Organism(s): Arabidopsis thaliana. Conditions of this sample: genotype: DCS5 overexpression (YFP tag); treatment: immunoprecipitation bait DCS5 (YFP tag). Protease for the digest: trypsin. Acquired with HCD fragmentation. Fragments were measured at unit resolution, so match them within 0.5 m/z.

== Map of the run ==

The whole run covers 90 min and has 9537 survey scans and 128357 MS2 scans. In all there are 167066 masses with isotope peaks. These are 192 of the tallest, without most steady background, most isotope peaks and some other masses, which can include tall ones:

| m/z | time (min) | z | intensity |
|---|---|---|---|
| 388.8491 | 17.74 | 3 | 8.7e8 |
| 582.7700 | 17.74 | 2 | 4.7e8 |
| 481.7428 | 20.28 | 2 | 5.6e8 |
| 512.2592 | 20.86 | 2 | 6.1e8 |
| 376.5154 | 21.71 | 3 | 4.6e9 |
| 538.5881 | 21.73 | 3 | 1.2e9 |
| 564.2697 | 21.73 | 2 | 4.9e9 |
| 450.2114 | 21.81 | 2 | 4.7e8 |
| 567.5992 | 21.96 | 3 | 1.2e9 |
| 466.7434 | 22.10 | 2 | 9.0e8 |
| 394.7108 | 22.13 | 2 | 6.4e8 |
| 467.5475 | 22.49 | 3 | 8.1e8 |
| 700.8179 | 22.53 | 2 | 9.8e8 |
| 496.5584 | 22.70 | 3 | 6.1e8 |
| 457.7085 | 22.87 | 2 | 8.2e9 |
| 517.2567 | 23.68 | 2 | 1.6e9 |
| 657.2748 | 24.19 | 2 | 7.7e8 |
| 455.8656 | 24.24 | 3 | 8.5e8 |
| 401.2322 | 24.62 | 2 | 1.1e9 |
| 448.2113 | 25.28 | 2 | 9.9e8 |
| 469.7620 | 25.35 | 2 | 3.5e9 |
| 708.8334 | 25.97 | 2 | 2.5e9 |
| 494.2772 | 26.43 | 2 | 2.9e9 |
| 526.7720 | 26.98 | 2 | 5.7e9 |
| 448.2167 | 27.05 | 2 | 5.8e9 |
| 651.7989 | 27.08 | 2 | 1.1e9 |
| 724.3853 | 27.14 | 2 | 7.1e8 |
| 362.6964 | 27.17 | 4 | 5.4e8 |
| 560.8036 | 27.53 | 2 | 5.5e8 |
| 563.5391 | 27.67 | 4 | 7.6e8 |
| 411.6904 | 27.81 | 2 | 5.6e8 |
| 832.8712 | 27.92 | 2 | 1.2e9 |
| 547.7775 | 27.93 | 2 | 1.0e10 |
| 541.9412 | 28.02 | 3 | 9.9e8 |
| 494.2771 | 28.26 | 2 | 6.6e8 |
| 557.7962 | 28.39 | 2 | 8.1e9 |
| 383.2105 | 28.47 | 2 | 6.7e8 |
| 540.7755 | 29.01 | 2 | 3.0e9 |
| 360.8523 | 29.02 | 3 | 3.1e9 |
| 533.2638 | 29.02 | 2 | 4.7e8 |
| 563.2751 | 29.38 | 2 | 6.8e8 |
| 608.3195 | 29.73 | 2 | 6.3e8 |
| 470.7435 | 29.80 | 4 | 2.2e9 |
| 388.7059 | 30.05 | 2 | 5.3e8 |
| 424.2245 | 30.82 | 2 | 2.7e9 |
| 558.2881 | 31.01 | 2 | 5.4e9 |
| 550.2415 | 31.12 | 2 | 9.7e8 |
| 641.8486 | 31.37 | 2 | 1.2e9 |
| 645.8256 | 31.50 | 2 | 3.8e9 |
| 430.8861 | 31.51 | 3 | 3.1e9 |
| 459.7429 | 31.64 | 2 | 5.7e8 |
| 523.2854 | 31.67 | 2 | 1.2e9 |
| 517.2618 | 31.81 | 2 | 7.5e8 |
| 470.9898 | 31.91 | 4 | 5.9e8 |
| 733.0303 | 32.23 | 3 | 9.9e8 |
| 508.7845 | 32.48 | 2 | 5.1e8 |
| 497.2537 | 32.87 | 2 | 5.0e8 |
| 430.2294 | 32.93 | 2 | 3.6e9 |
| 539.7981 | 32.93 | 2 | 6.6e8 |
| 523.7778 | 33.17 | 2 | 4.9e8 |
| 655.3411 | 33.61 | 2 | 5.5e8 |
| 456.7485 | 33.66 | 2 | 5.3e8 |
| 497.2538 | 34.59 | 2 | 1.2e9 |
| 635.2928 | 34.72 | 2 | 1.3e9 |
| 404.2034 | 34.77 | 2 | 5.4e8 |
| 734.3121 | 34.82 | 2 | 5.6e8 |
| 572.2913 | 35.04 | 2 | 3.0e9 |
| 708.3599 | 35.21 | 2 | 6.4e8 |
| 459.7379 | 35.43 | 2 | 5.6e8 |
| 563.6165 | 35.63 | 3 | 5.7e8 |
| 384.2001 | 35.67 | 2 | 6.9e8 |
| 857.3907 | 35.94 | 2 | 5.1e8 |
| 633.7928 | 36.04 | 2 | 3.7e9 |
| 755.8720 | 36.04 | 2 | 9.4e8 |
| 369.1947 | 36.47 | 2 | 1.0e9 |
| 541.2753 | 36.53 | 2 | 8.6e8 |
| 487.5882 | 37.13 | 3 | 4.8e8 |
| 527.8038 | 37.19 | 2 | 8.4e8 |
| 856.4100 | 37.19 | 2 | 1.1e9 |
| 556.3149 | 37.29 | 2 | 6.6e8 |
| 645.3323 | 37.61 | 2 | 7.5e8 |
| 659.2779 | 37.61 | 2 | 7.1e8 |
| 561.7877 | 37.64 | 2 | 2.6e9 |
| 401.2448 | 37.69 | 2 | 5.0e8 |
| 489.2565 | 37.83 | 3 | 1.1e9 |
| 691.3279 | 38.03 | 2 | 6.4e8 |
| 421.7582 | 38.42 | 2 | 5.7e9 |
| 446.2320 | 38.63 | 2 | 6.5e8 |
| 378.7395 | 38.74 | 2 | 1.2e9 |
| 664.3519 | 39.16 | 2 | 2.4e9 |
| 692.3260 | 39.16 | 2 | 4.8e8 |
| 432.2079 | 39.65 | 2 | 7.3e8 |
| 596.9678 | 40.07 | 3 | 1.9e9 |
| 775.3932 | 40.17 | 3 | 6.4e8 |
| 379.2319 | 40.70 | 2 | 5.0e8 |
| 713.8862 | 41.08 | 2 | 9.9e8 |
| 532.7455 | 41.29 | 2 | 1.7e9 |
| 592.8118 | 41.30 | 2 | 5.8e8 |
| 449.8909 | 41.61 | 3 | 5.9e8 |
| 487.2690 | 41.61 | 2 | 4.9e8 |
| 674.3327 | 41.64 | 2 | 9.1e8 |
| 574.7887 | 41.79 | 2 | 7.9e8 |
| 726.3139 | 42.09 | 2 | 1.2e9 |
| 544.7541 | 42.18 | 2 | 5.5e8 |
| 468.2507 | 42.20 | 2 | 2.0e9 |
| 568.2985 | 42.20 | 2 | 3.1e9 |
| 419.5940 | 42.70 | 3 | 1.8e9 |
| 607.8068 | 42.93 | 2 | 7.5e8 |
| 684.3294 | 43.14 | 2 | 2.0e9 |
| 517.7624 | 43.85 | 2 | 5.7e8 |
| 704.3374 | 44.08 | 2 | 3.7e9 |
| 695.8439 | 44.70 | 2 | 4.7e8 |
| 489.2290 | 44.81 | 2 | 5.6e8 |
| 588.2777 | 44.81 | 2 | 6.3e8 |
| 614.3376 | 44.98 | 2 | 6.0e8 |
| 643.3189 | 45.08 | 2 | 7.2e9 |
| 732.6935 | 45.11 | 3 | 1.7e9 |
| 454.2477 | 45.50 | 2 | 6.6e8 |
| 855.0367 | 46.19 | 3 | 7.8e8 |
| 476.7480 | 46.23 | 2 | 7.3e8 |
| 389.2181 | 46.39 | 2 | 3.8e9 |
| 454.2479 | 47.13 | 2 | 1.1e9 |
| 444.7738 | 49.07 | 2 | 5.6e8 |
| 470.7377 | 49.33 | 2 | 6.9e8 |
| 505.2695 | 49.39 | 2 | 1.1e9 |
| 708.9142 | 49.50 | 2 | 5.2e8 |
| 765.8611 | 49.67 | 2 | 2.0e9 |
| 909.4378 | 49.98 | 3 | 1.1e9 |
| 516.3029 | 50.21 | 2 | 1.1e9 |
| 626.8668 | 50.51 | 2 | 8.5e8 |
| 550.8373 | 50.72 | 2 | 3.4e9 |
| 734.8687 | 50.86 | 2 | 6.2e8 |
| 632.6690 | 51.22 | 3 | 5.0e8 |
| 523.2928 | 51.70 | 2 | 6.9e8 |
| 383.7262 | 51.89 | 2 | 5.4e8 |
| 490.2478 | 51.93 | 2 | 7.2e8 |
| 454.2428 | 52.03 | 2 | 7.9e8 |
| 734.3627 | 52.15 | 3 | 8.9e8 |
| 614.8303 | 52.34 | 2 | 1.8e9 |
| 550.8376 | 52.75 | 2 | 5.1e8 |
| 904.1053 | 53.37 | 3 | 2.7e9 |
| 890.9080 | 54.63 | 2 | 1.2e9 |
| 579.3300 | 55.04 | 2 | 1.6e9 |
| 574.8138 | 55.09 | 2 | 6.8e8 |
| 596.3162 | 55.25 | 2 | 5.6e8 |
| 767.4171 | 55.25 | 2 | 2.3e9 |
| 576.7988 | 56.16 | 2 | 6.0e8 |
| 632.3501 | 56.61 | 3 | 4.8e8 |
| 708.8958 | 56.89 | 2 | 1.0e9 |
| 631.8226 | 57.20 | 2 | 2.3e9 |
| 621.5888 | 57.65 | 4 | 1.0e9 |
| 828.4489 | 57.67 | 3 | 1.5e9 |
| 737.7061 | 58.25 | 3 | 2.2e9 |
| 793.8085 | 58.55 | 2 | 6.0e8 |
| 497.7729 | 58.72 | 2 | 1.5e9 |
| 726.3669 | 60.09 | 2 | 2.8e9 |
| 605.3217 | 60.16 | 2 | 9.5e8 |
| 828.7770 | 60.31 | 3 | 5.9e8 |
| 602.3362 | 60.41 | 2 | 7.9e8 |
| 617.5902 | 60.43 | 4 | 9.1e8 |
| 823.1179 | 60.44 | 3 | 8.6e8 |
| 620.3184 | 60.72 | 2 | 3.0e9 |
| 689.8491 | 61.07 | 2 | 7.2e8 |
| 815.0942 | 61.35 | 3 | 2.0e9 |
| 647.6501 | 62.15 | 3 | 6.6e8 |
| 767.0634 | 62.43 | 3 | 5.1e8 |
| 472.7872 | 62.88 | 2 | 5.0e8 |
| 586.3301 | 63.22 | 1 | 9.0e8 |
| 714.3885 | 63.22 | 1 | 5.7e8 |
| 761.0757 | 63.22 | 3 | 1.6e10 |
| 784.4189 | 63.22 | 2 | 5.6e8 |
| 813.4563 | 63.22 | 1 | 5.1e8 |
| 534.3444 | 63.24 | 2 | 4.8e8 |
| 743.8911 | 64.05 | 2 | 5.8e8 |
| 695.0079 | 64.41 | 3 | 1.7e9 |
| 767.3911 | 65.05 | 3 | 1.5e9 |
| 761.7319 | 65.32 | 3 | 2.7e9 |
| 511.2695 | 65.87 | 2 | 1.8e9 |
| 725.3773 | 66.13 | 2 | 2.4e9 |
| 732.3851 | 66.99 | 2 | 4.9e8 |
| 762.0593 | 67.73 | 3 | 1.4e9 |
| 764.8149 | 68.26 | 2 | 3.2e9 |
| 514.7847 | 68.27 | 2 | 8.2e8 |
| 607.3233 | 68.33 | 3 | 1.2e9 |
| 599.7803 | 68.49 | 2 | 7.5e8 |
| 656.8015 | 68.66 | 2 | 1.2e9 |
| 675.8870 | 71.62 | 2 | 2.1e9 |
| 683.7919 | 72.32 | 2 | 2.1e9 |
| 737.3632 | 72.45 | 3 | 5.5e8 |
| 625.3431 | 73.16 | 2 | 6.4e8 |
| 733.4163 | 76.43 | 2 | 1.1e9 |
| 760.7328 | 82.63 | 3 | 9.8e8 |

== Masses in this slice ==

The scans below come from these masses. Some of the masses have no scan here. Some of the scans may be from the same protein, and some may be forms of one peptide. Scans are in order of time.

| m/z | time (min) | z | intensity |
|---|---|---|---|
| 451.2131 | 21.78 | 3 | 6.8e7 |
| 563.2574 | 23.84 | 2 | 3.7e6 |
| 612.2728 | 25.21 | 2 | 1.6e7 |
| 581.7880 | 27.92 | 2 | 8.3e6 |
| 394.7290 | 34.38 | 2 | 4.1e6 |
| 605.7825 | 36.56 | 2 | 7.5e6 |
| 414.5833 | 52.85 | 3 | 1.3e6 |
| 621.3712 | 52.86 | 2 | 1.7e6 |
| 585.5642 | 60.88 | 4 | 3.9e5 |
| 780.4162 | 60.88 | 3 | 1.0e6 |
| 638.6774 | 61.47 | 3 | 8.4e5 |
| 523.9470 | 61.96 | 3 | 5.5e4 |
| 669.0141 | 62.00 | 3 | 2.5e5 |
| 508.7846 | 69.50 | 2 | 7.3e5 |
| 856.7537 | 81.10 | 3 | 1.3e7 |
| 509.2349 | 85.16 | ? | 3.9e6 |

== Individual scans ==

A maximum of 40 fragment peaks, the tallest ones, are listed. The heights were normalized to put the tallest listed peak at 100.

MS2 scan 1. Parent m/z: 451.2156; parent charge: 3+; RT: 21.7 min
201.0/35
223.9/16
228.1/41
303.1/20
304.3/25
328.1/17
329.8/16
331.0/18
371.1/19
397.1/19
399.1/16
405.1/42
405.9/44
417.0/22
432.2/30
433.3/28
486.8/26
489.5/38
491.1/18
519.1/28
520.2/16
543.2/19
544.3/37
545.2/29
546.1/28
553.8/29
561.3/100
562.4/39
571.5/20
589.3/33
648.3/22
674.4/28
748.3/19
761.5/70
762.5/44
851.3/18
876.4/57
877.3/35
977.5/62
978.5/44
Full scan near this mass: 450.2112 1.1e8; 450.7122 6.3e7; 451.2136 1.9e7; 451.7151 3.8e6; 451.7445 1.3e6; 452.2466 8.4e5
Top candidate: SSAETDSIEERK
Confidence: 99%
Explained peaks:
228.1 → b3-H2O
303.1 → y2
432.2 → y3
489.5 → y8^2
543.2 → y4-H2O
553.8 → y9^2
561.3 → y4
562.4 → y4 13C
589.3 → y10^2
674.4 → y5
761.5 → y6
762.5 → y6 13C
876.4 → y7
877.3 → y7 13C
977.5 → y8
978.5 → y8 13C

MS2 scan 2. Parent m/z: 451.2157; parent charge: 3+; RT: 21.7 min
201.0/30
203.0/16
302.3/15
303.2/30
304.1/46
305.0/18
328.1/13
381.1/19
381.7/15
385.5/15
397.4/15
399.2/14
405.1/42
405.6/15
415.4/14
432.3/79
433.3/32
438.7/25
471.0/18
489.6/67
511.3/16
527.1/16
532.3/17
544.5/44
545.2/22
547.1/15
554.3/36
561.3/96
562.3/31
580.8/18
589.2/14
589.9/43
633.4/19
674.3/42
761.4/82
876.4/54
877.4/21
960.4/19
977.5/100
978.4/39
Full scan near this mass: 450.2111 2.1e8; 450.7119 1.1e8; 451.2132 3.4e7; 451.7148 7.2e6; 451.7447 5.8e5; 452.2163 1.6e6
The same precursor as scan 1 and at about the same time. The peaks in common include that scan's y3, y4, y5, y6, y7, y8, y8^2 and y10^2.
Top candidate: SSAETDSIEERK
Confidence: 99%
Explained peaks:
303.2 → y2
381.1 → y6^2
432.3 → y3
438.7 → y7^2
489.6 → y8^2
561.3 → y4
562.3 → y4 13C
589.2 → y10^2
674.3 → y5
761.4 → y6
876.4 → y7
877.4 → y7 13C
977.5 → y8
978.4 → y8 13C

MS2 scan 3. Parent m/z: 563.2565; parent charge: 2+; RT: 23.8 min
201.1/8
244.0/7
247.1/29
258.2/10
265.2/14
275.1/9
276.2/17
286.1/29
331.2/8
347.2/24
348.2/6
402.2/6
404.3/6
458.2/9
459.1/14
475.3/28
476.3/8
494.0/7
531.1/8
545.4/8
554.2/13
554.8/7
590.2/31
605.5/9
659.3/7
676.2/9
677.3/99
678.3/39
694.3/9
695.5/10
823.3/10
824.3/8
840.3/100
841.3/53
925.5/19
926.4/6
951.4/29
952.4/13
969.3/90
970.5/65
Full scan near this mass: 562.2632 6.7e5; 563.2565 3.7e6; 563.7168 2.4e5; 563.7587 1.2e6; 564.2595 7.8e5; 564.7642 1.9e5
Top candidate: GVEYSDQAEK
Confidence: 99%
Explained peaks:
258.2 → a3 or y2-H2O
276.2 → y2
286.1 → b3
347.2 → y3
458.2 → y4-NH3
475.3 → y4
476.3 → y4 13C
554.2 → prec-H2O^2
590.2 → y5
659.3 → y6-H2O
677.3 → y6
678.3 → y6 13C
823.3 → y7-NH3
840.3 → y7
841.3 → y7 13C
951.4 → y8-H2O or a9
969.3 → y8
970.5 → y8 13C

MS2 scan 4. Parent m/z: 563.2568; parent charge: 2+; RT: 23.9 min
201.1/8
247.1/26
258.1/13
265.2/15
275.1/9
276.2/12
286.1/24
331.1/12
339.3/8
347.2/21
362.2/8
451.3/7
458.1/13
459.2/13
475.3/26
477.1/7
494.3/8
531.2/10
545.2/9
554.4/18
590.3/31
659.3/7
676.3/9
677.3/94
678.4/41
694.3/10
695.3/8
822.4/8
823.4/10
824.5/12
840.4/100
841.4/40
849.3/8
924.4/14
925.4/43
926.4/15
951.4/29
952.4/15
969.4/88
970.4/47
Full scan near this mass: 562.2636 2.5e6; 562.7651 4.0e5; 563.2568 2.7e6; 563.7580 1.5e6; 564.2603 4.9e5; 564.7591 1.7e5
The same precursor as scan 3 and at about the same time. The peaks in common include scan 3's b3, y2, y3, y4, y5, y6, y7 and y8.
Top candidate: GVEYSDQAEK
Confidence: 99%
Explained peaks:
258.1 → a3 or y2-H2O
276.2 → y2
286.1 → b3
339.3 → y6^2
347.2 → y3
475.3 → y4
554.4 → prec-H2O^2
590.3 → y5
659.3 → y6-H2O
677.3 → y6
678.4 → y6 13C
823.4 → y7-NH3
840.4 → y7
841.4 → y7 13C
951.4 → y8-H2O or a9
969.4 → y8
970.4 → y8 13C

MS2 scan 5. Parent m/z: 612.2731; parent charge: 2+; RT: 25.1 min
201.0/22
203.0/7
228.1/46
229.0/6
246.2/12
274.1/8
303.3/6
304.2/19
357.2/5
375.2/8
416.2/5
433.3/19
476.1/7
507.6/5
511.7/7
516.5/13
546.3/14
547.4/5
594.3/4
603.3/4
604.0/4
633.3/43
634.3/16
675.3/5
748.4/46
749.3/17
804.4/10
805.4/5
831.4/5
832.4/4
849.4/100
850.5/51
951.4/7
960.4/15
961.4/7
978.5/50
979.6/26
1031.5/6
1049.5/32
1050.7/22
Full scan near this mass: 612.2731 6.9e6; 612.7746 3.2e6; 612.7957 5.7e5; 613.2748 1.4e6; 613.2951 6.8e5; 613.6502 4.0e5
Against scan 1, the neutral mass is about 128.09 Da lighter. Shifted by that mass: scan 1's y3 to 304.2 (y2 here), y4 to 433.3 (y3 here), y5 to 546.3 (y4 here), y6 to 633.3 (y5 here), y7 to 748.4 (y6 here).
Top candidate: SSAETDSIEER
Confidence: 99%
Explained peaks:
228.1 → b3-H2O
246.2 → b3
304.2 → y2
357.2 → b4-H2O
375.2 → b4
433.3 → y3
476.1 → b5
516.5 → y9-H2O^2
546.3 → y4
547.4 → y4 13C
603.3 → prec-H2O^2
633.3 → y5
634.3 → y5 13C
748.4 → y6
749.3 → y6 13C
831.4 → y7-H2O
849.4 → y7
850.5 → y7 13C
960.4 → y8-H2O
978.5 → y8
979.6 → y8 13C
1049.5 → y9
1050.7 → y9 13C

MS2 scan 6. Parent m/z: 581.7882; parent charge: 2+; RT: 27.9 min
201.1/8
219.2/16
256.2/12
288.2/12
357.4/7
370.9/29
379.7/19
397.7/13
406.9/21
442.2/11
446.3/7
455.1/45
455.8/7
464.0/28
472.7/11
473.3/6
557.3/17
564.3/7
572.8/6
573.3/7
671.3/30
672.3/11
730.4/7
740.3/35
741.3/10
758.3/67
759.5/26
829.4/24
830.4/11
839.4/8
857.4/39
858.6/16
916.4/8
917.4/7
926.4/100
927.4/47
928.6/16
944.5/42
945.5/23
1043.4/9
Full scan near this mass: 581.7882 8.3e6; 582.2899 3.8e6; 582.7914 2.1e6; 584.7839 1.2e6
Top candidate: RVADDNSVSVT
Confidence: 99%
Explained peaks:
201.1 → y2-H2O
219.2 → y2
256.2 → b2
288.2 → y3-H2O
379.7 → b7^2
442.2 → b4
557.3 → b5
572.8 → prec-H2O^2
671.3 → b6
672.3 → b6 13C
730.4 → a7
740.3 → b7-H2O
758.3 → b7
759.5 → b7 13C
839.4 → b8-H2O
857.4 → b8
858.6 → b8 13C
916.4 → a9
926.4 → b9-H2O
927.4 → b9-H2O 13C
944.5 → b9
945.5 → b9 13C
1043.4 → b10

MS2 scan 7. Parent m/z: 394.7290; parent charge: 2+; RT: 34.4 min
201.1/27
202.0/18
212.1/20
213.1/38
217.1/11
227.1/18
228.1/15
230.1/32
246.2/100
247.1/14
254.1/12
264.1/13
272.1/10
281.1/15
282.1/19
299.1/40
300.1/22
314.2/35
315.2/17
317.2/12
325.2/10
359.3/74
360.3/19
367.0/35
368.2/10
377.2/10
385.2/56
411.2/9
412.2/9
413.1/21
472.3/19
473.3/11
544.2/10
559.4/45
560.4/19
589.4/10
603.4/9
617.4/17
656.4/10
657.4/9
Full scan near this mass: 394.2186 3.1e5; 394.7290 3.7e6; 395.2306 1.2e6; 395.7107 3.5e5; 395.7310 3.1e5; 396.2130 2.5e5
Top candidate: DNSLIVK
Confidence: 95%
Explained peaks:
212.1 → b2-H2O
213.1 → b2-NH3
230.1 → b2
246.2 → y2
299.1 → b3-H2O
317.2 → b3
359.3 → y3
360.3 → y3 13C
412.2 → b4-H2O
413.1 → b4-NH3
472.3 → y4
559.4 → y5
560.4 → y5 13C
656.4 → y6-NH3

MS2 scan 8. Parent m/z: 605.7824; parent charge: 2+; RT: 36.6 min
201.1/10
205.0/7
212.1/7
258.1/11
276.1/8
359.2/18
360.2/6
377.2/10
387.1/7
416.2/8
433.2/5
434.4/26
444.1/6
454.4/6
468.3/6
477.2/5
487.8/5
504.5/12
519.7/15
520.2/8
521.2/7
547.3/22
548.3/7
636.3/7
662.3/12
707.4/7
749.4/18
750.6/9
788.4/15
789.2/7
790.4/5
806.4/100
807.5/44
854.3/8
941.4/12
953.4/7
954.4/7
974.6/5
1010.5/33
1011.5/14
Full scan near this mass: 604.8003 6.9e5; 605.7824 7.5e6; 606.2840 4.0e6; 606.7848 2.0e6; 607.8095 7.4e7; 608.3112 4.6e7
Top candidate: EAGFGSDIGTEK
Confidence: 99%
Explained peaks:
201.1 → b2
258.1 → b3
276.1 → y2
359.2 → y3-H2O
377.2 → y3
387.1 → b4-H2O
416.2 → y4-H2O
444.1 → b5-H2O
477.2 → y9^2
547.3 → y5
548.3 → y5 13C
636.3 → a7
662.3 → y6
749.4 → y7
750.6 → y7 13C
788.4 → y8-H2O
789.2 → y8-H2O 13C
806.4 → y8
807.5 → y8 13C
953.4 → y9
1010.5 → y10
1011.5 → y10 13C

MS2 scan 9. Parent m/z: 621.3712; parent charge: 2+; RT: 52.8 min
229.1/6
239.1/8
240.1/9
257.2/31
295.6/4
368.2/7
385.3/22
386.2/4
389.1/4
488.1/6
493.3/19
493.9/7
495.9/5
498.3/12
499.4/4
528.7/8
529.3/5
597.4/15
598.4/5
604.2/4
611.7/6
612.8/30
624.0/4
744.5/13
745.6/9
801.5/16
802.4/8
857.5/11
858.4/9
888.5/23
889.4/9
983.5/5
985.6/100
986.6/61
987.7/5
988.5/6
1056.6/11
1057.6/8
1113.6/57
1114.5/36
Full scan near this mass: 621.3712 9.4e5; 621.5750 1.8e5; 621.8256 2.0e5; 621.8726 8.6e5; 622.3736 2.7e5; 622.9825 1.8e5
Top candidate: KGAPSGFVLPIR
Confidence: 99%
Explained peaks:
229.1 → a3
239.1 → b3-H2O
240.1 → b3-NH3
257.2 → b3
368.2 → y3-NH3
385.3 → y3
386.2 → y3 13C
493.3 → y9^2
498.3 → y4 or b6
528.7 → y10^2
597.4 → y5
598.4 → y5 13C
744.5 → y6
801.5 → y7
802.4 → y7 13C
857.5 → b9
888.5 → y8
889.4 → y8 13C
985.6 → y9
986.6 → y9 13C
1056.6 → y10
1057.6 → y10 13C
1113.6 → y11
1114.5 → y11 13C

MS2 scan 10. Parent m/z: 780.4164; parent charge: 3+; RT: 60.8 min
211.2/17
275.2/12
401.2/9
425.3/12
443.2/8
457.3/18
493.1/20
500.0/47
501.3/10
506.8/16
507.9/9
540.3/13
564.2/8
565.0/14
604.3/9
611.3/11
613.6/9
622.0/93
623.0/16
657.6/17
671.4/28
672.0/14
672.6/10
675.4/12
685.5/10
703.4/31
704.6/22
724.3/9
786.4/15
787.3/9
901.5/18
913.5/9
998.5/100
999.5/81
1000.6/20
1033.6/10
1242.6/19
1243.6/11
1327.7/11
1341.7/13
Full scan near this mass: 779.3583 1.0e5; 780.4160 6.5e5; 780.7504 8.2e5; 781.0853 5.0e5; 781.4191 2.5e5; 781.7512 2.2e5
Top candidate: GRDFKVPLVDDVPDNGNLIGAK
Confidence: 99%
Explained peaks:
275.2 → y3
401.2 → b7^2
457.3 → b8^2
500.0 → y10^2
501.3 → y5
506.8 → b9^2
540.3 → y11-H2O^2
564.2 → b10^2
604.3 → b5
622.0 → b11^2
671.4 → b12^2
675.4 → a6
703.4 → b6
786.4 → y8
787.3 → y8 13C
901.5 → y9
913.5 → b8
998.5 → y10
999.5 → y10 13C
1242.6 → b11
1243.6 → b11 13C
1327.7 → y13
1341.7 → b12

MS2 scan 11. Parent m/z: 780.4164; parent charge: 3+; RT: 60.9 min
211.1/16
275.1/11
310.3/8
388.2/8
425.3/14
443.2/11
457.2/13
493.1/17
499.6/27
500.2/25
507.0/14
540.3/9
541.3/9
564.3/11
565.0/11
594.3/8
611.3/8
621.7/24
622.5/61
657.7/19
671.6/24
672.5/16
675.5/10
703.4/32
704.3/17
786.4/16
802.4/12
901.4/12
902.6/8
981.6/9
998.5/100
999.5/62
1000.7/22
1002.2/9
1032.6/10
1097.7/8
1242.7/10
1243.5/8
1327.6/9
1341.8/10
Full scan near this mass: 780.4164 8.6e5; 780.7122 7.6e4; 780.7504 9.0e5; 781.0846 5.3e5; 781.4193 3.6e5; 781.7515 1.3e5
Same precursor as scan 10 and at about the same time. Shared peaks include that scan's b12, b12^2, y3, y8, y9, y10, y10^2 and y13.
Top candidate: GRDFKVPLVDDVPDNGNLIGAK
Confidence: 99%
Explained peaks:
275.1 → y3
388.2 → y4
457.2 → b8^2
500.2 → y10^2
507.0 → b9^2
540.3 → y11-H2O^2
564.3 → b10^2
621.7 → b11^2
671.6 → b12^2
703.4 → b6
704.3 → b6 13C
786.4 → y8
901.4 → y9
902.6 → y9 13C
981.6 → y10-NH3
998.5 → y10
999.5 → y10 13C
1097.7 → y11
1242.7 → b11
1243.5 → b11 13C
1327.6 → y13
1341.8 → b12

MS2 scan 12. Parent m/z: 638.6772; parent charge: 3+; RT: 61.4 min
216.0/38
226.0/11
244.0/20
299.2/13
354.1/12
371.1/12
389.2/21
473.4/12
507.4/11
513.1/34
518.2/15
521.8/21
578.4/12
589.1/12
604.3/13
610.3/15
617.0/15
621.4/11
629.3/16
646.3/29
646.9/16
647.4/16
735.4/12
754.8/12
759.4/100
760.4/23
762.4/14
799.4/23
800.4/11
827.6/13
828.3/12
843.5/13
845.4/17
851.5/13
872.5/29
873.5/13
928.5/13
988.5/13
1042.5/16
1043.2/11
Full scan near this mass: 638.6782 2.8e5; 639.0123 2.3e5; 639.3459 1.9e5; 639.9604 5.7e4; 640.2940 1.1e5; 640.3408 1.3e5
Top candidate: TNVKEVQENILQEIEK
Confidence: 99%
Explained peaks:
216.0 → b2
389.2 → y3
513.1 → b9-H2O^2 or b9-NH3^2
518.2 → y4
521.8 → b9^2
578.4 → b10^2
646.3 → y5
759.4 → y6
760.4 → y6 13C
799.4 → b7
872.5 → y7
873.5 → y7 13C
928.5 → b8
1042.5 → b9

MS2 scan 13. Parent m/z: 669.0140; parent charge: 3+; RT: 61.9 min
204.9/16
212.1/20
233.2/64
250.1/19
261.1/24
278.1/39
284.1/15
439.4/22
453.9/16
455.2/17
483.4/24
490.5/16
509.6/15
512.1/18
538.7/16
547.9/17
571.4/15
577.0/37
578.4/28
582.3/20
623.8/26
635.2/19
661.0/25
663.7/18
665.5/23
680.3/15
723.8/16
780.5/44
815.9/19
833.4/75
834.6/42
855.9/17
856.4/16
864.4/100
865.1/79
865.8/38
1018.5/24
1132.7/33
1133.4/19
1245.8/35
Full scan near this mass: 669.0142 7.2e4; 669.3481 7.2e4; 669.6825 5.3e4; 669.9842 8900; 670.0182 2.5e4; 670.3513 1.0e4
Top candidate: YNPANTVLNGKPEVWFR
Confidence: 99%
Explained peaks:
250.1 → a2
261.1 → b2-NH3
278.1 → b2
509.6 → y8^2
577.0 → y15^3
623.8 → y10^2
635.2 → b12^2
723.8 → y12^2
780.5 → y13^2
815.9 → y14^2
833.4 → y6
834.6 → y6 13C
864.4 → y15^2
1018.5 → y8
1132.7 → y9
1245.8 → y10

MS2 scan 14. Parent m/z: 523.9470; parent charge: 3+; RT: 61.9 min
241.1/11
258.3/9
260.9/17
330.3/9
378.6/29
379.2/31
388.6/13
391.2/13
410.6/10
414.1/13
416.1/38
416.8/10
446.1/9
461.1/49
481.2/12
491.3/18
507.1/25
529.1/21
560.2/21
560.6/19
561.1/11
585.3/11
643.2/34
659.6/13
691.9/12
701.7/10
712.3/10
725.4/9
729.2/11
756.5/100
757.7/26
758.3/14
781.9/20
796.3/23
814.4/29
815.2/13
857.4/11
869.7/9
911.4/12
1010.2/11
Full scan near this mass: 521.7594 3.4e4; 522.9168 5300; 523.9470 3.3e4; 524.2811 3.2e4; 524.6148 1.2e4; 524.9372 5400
Top candidate: N[Deamidated]GLDYHLPVVGGISK
Confidence: 95%
Explained peaks:
258.3 → a3
379.2 → y8^2
461.1 → y5
560.2 → y6
585.3 → y11^2
643.2 → y12^2
712.3 → b14^2
756.5 → y8
757.7 → y8 13C
814.4 → b7
815.2 → b7 13C
869.7 → y9
911.4 → b8

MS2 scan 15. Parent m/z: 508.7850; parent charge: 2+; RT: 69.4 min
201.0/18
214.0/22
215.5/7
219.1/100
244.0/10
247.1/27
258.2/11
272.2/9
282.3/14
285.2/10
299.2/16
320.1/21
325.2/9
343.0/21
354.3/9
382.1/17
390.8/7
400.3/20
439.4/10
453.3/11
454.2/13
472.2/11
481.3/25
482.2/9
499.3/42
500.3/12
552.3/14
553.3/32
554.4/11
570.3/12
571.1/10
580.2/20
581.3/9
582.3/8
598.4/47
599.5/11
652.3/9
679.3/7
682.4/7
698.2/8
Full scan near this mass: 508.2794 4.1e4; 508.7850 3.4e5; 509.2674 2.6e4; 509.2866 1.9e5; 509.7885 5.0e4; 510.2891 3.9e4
Top candidate: VGGLGDVVTSL
Confidence: 99%
Explained peaks:
214.0 → b3
219.1 → y2
299.2 → a4
320.1 → y3
481.3 → b6-H2O
482.2 → b6-H2O 13C
499.3 → b6
500.3 → b6 13C
570.3 → a7
580.2 → b7-H2O
581.3 → b7-H2O 13C
598.4 → b7
599.5 → b7 13C
679.3 → b8-H2O

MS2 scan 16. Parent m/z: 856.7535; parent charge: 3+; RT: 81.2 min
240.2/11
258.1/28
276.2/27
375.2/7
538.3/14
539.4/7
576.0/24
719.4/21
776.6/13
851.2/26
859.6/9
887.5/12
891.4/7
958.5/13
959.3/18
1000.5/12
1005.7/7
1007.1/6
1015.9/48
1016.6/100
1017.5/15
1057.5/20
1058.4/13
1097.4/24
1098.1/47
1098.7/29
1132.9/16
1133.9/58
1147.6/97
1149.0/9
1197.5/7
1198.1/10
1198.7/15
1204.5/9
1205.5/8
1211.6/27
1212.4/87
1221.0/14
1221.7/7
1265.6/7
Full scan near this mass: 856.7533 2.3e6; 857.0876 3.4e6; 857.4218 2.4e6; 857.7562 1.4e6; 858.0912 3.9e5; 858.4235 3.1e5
Top candidate: KIEYLMSMHTAEQQQSPSFRR via the M+1 peak
Confidence: 45%
Next best: something unlisted - 55%
Explained peaks:
375.2 → y6^2
1005.7 → y8
1133.9 → y9
1197.5 → b20^2
1211.6 → y20-NH3^2 or y20-H2O^2

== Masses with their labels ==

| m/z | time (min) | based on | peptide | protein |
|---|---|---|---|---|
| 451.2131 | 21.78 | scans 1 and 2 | SSAETDSIEERK | AMY3 |
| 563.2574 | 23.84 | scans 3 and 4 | GVEYSDQAEK | THFS |
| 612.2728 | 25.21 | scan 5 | SSAETDSIEER | AMY3 |
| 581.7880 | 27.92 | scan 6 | RVADDNSVSVT | AMY3 |
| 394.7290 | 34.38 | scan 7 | DNSLIVK | MAH20.10 |
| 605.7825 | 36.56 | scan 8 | EAGFGSDIGTEK | THFS |
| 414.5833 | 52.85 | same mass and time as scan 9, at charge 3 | KGAPSGFVLPIR | THFS |
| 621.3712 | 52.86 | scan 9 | KGAPSGFVLPIR | THFS |
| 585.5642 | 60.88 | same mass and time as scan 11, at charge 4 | GRDFKVPLVDDVPDNGNLIGAK | AMY3 |
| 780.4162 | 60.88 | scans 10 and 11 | GRDFKVPLVDDVPDNGNLIGAK | AMY3 |
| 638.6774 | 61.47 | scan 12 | TNVKEVQENILQEIEK | AMY3 |
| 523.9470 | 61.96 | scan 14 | N[Deamidated]GLDYHLPVVGGISK | SS3 |
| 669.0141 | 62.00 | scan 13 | YNPANTVLNGKPEVWFR | SS3 |
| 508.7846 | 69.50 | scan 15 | VGGLGDVVTSL | SS3 |
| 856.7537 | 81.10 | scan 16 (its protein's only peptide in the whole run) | KIEYLMSMHTAEQQQSPSFRR via the M+1 peak (only a guess) | KIN7J, if the peptide is right (rests on one peptide) |
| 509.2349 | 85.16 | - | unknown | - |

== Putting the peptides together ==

- Scans 1, 2, 5, 6, 10, 11 and 12: 5 peptides of Alpha-amylase 3, chloroplastic (AMY3, Q94A41). These scans cover residues 206-227, 246-257, 271-281 and 439-454 of its 887 residues.
- Scans 3, 4, 8 and 9: 3 peptides of Formate--tetrahydrofolate ligase (THFS, Q9SPK5). These scans cover residues 367-378, 537-546 and 577-588 of its 634 residues.
- Scans 13, 14 and 15: 3 peptides of Starch synthase 3, chloroplastic/amyloplastic (SS3, F4IAG2). These scans cover residues 502-518, 576-590 and 609-619 of its 1042 residues.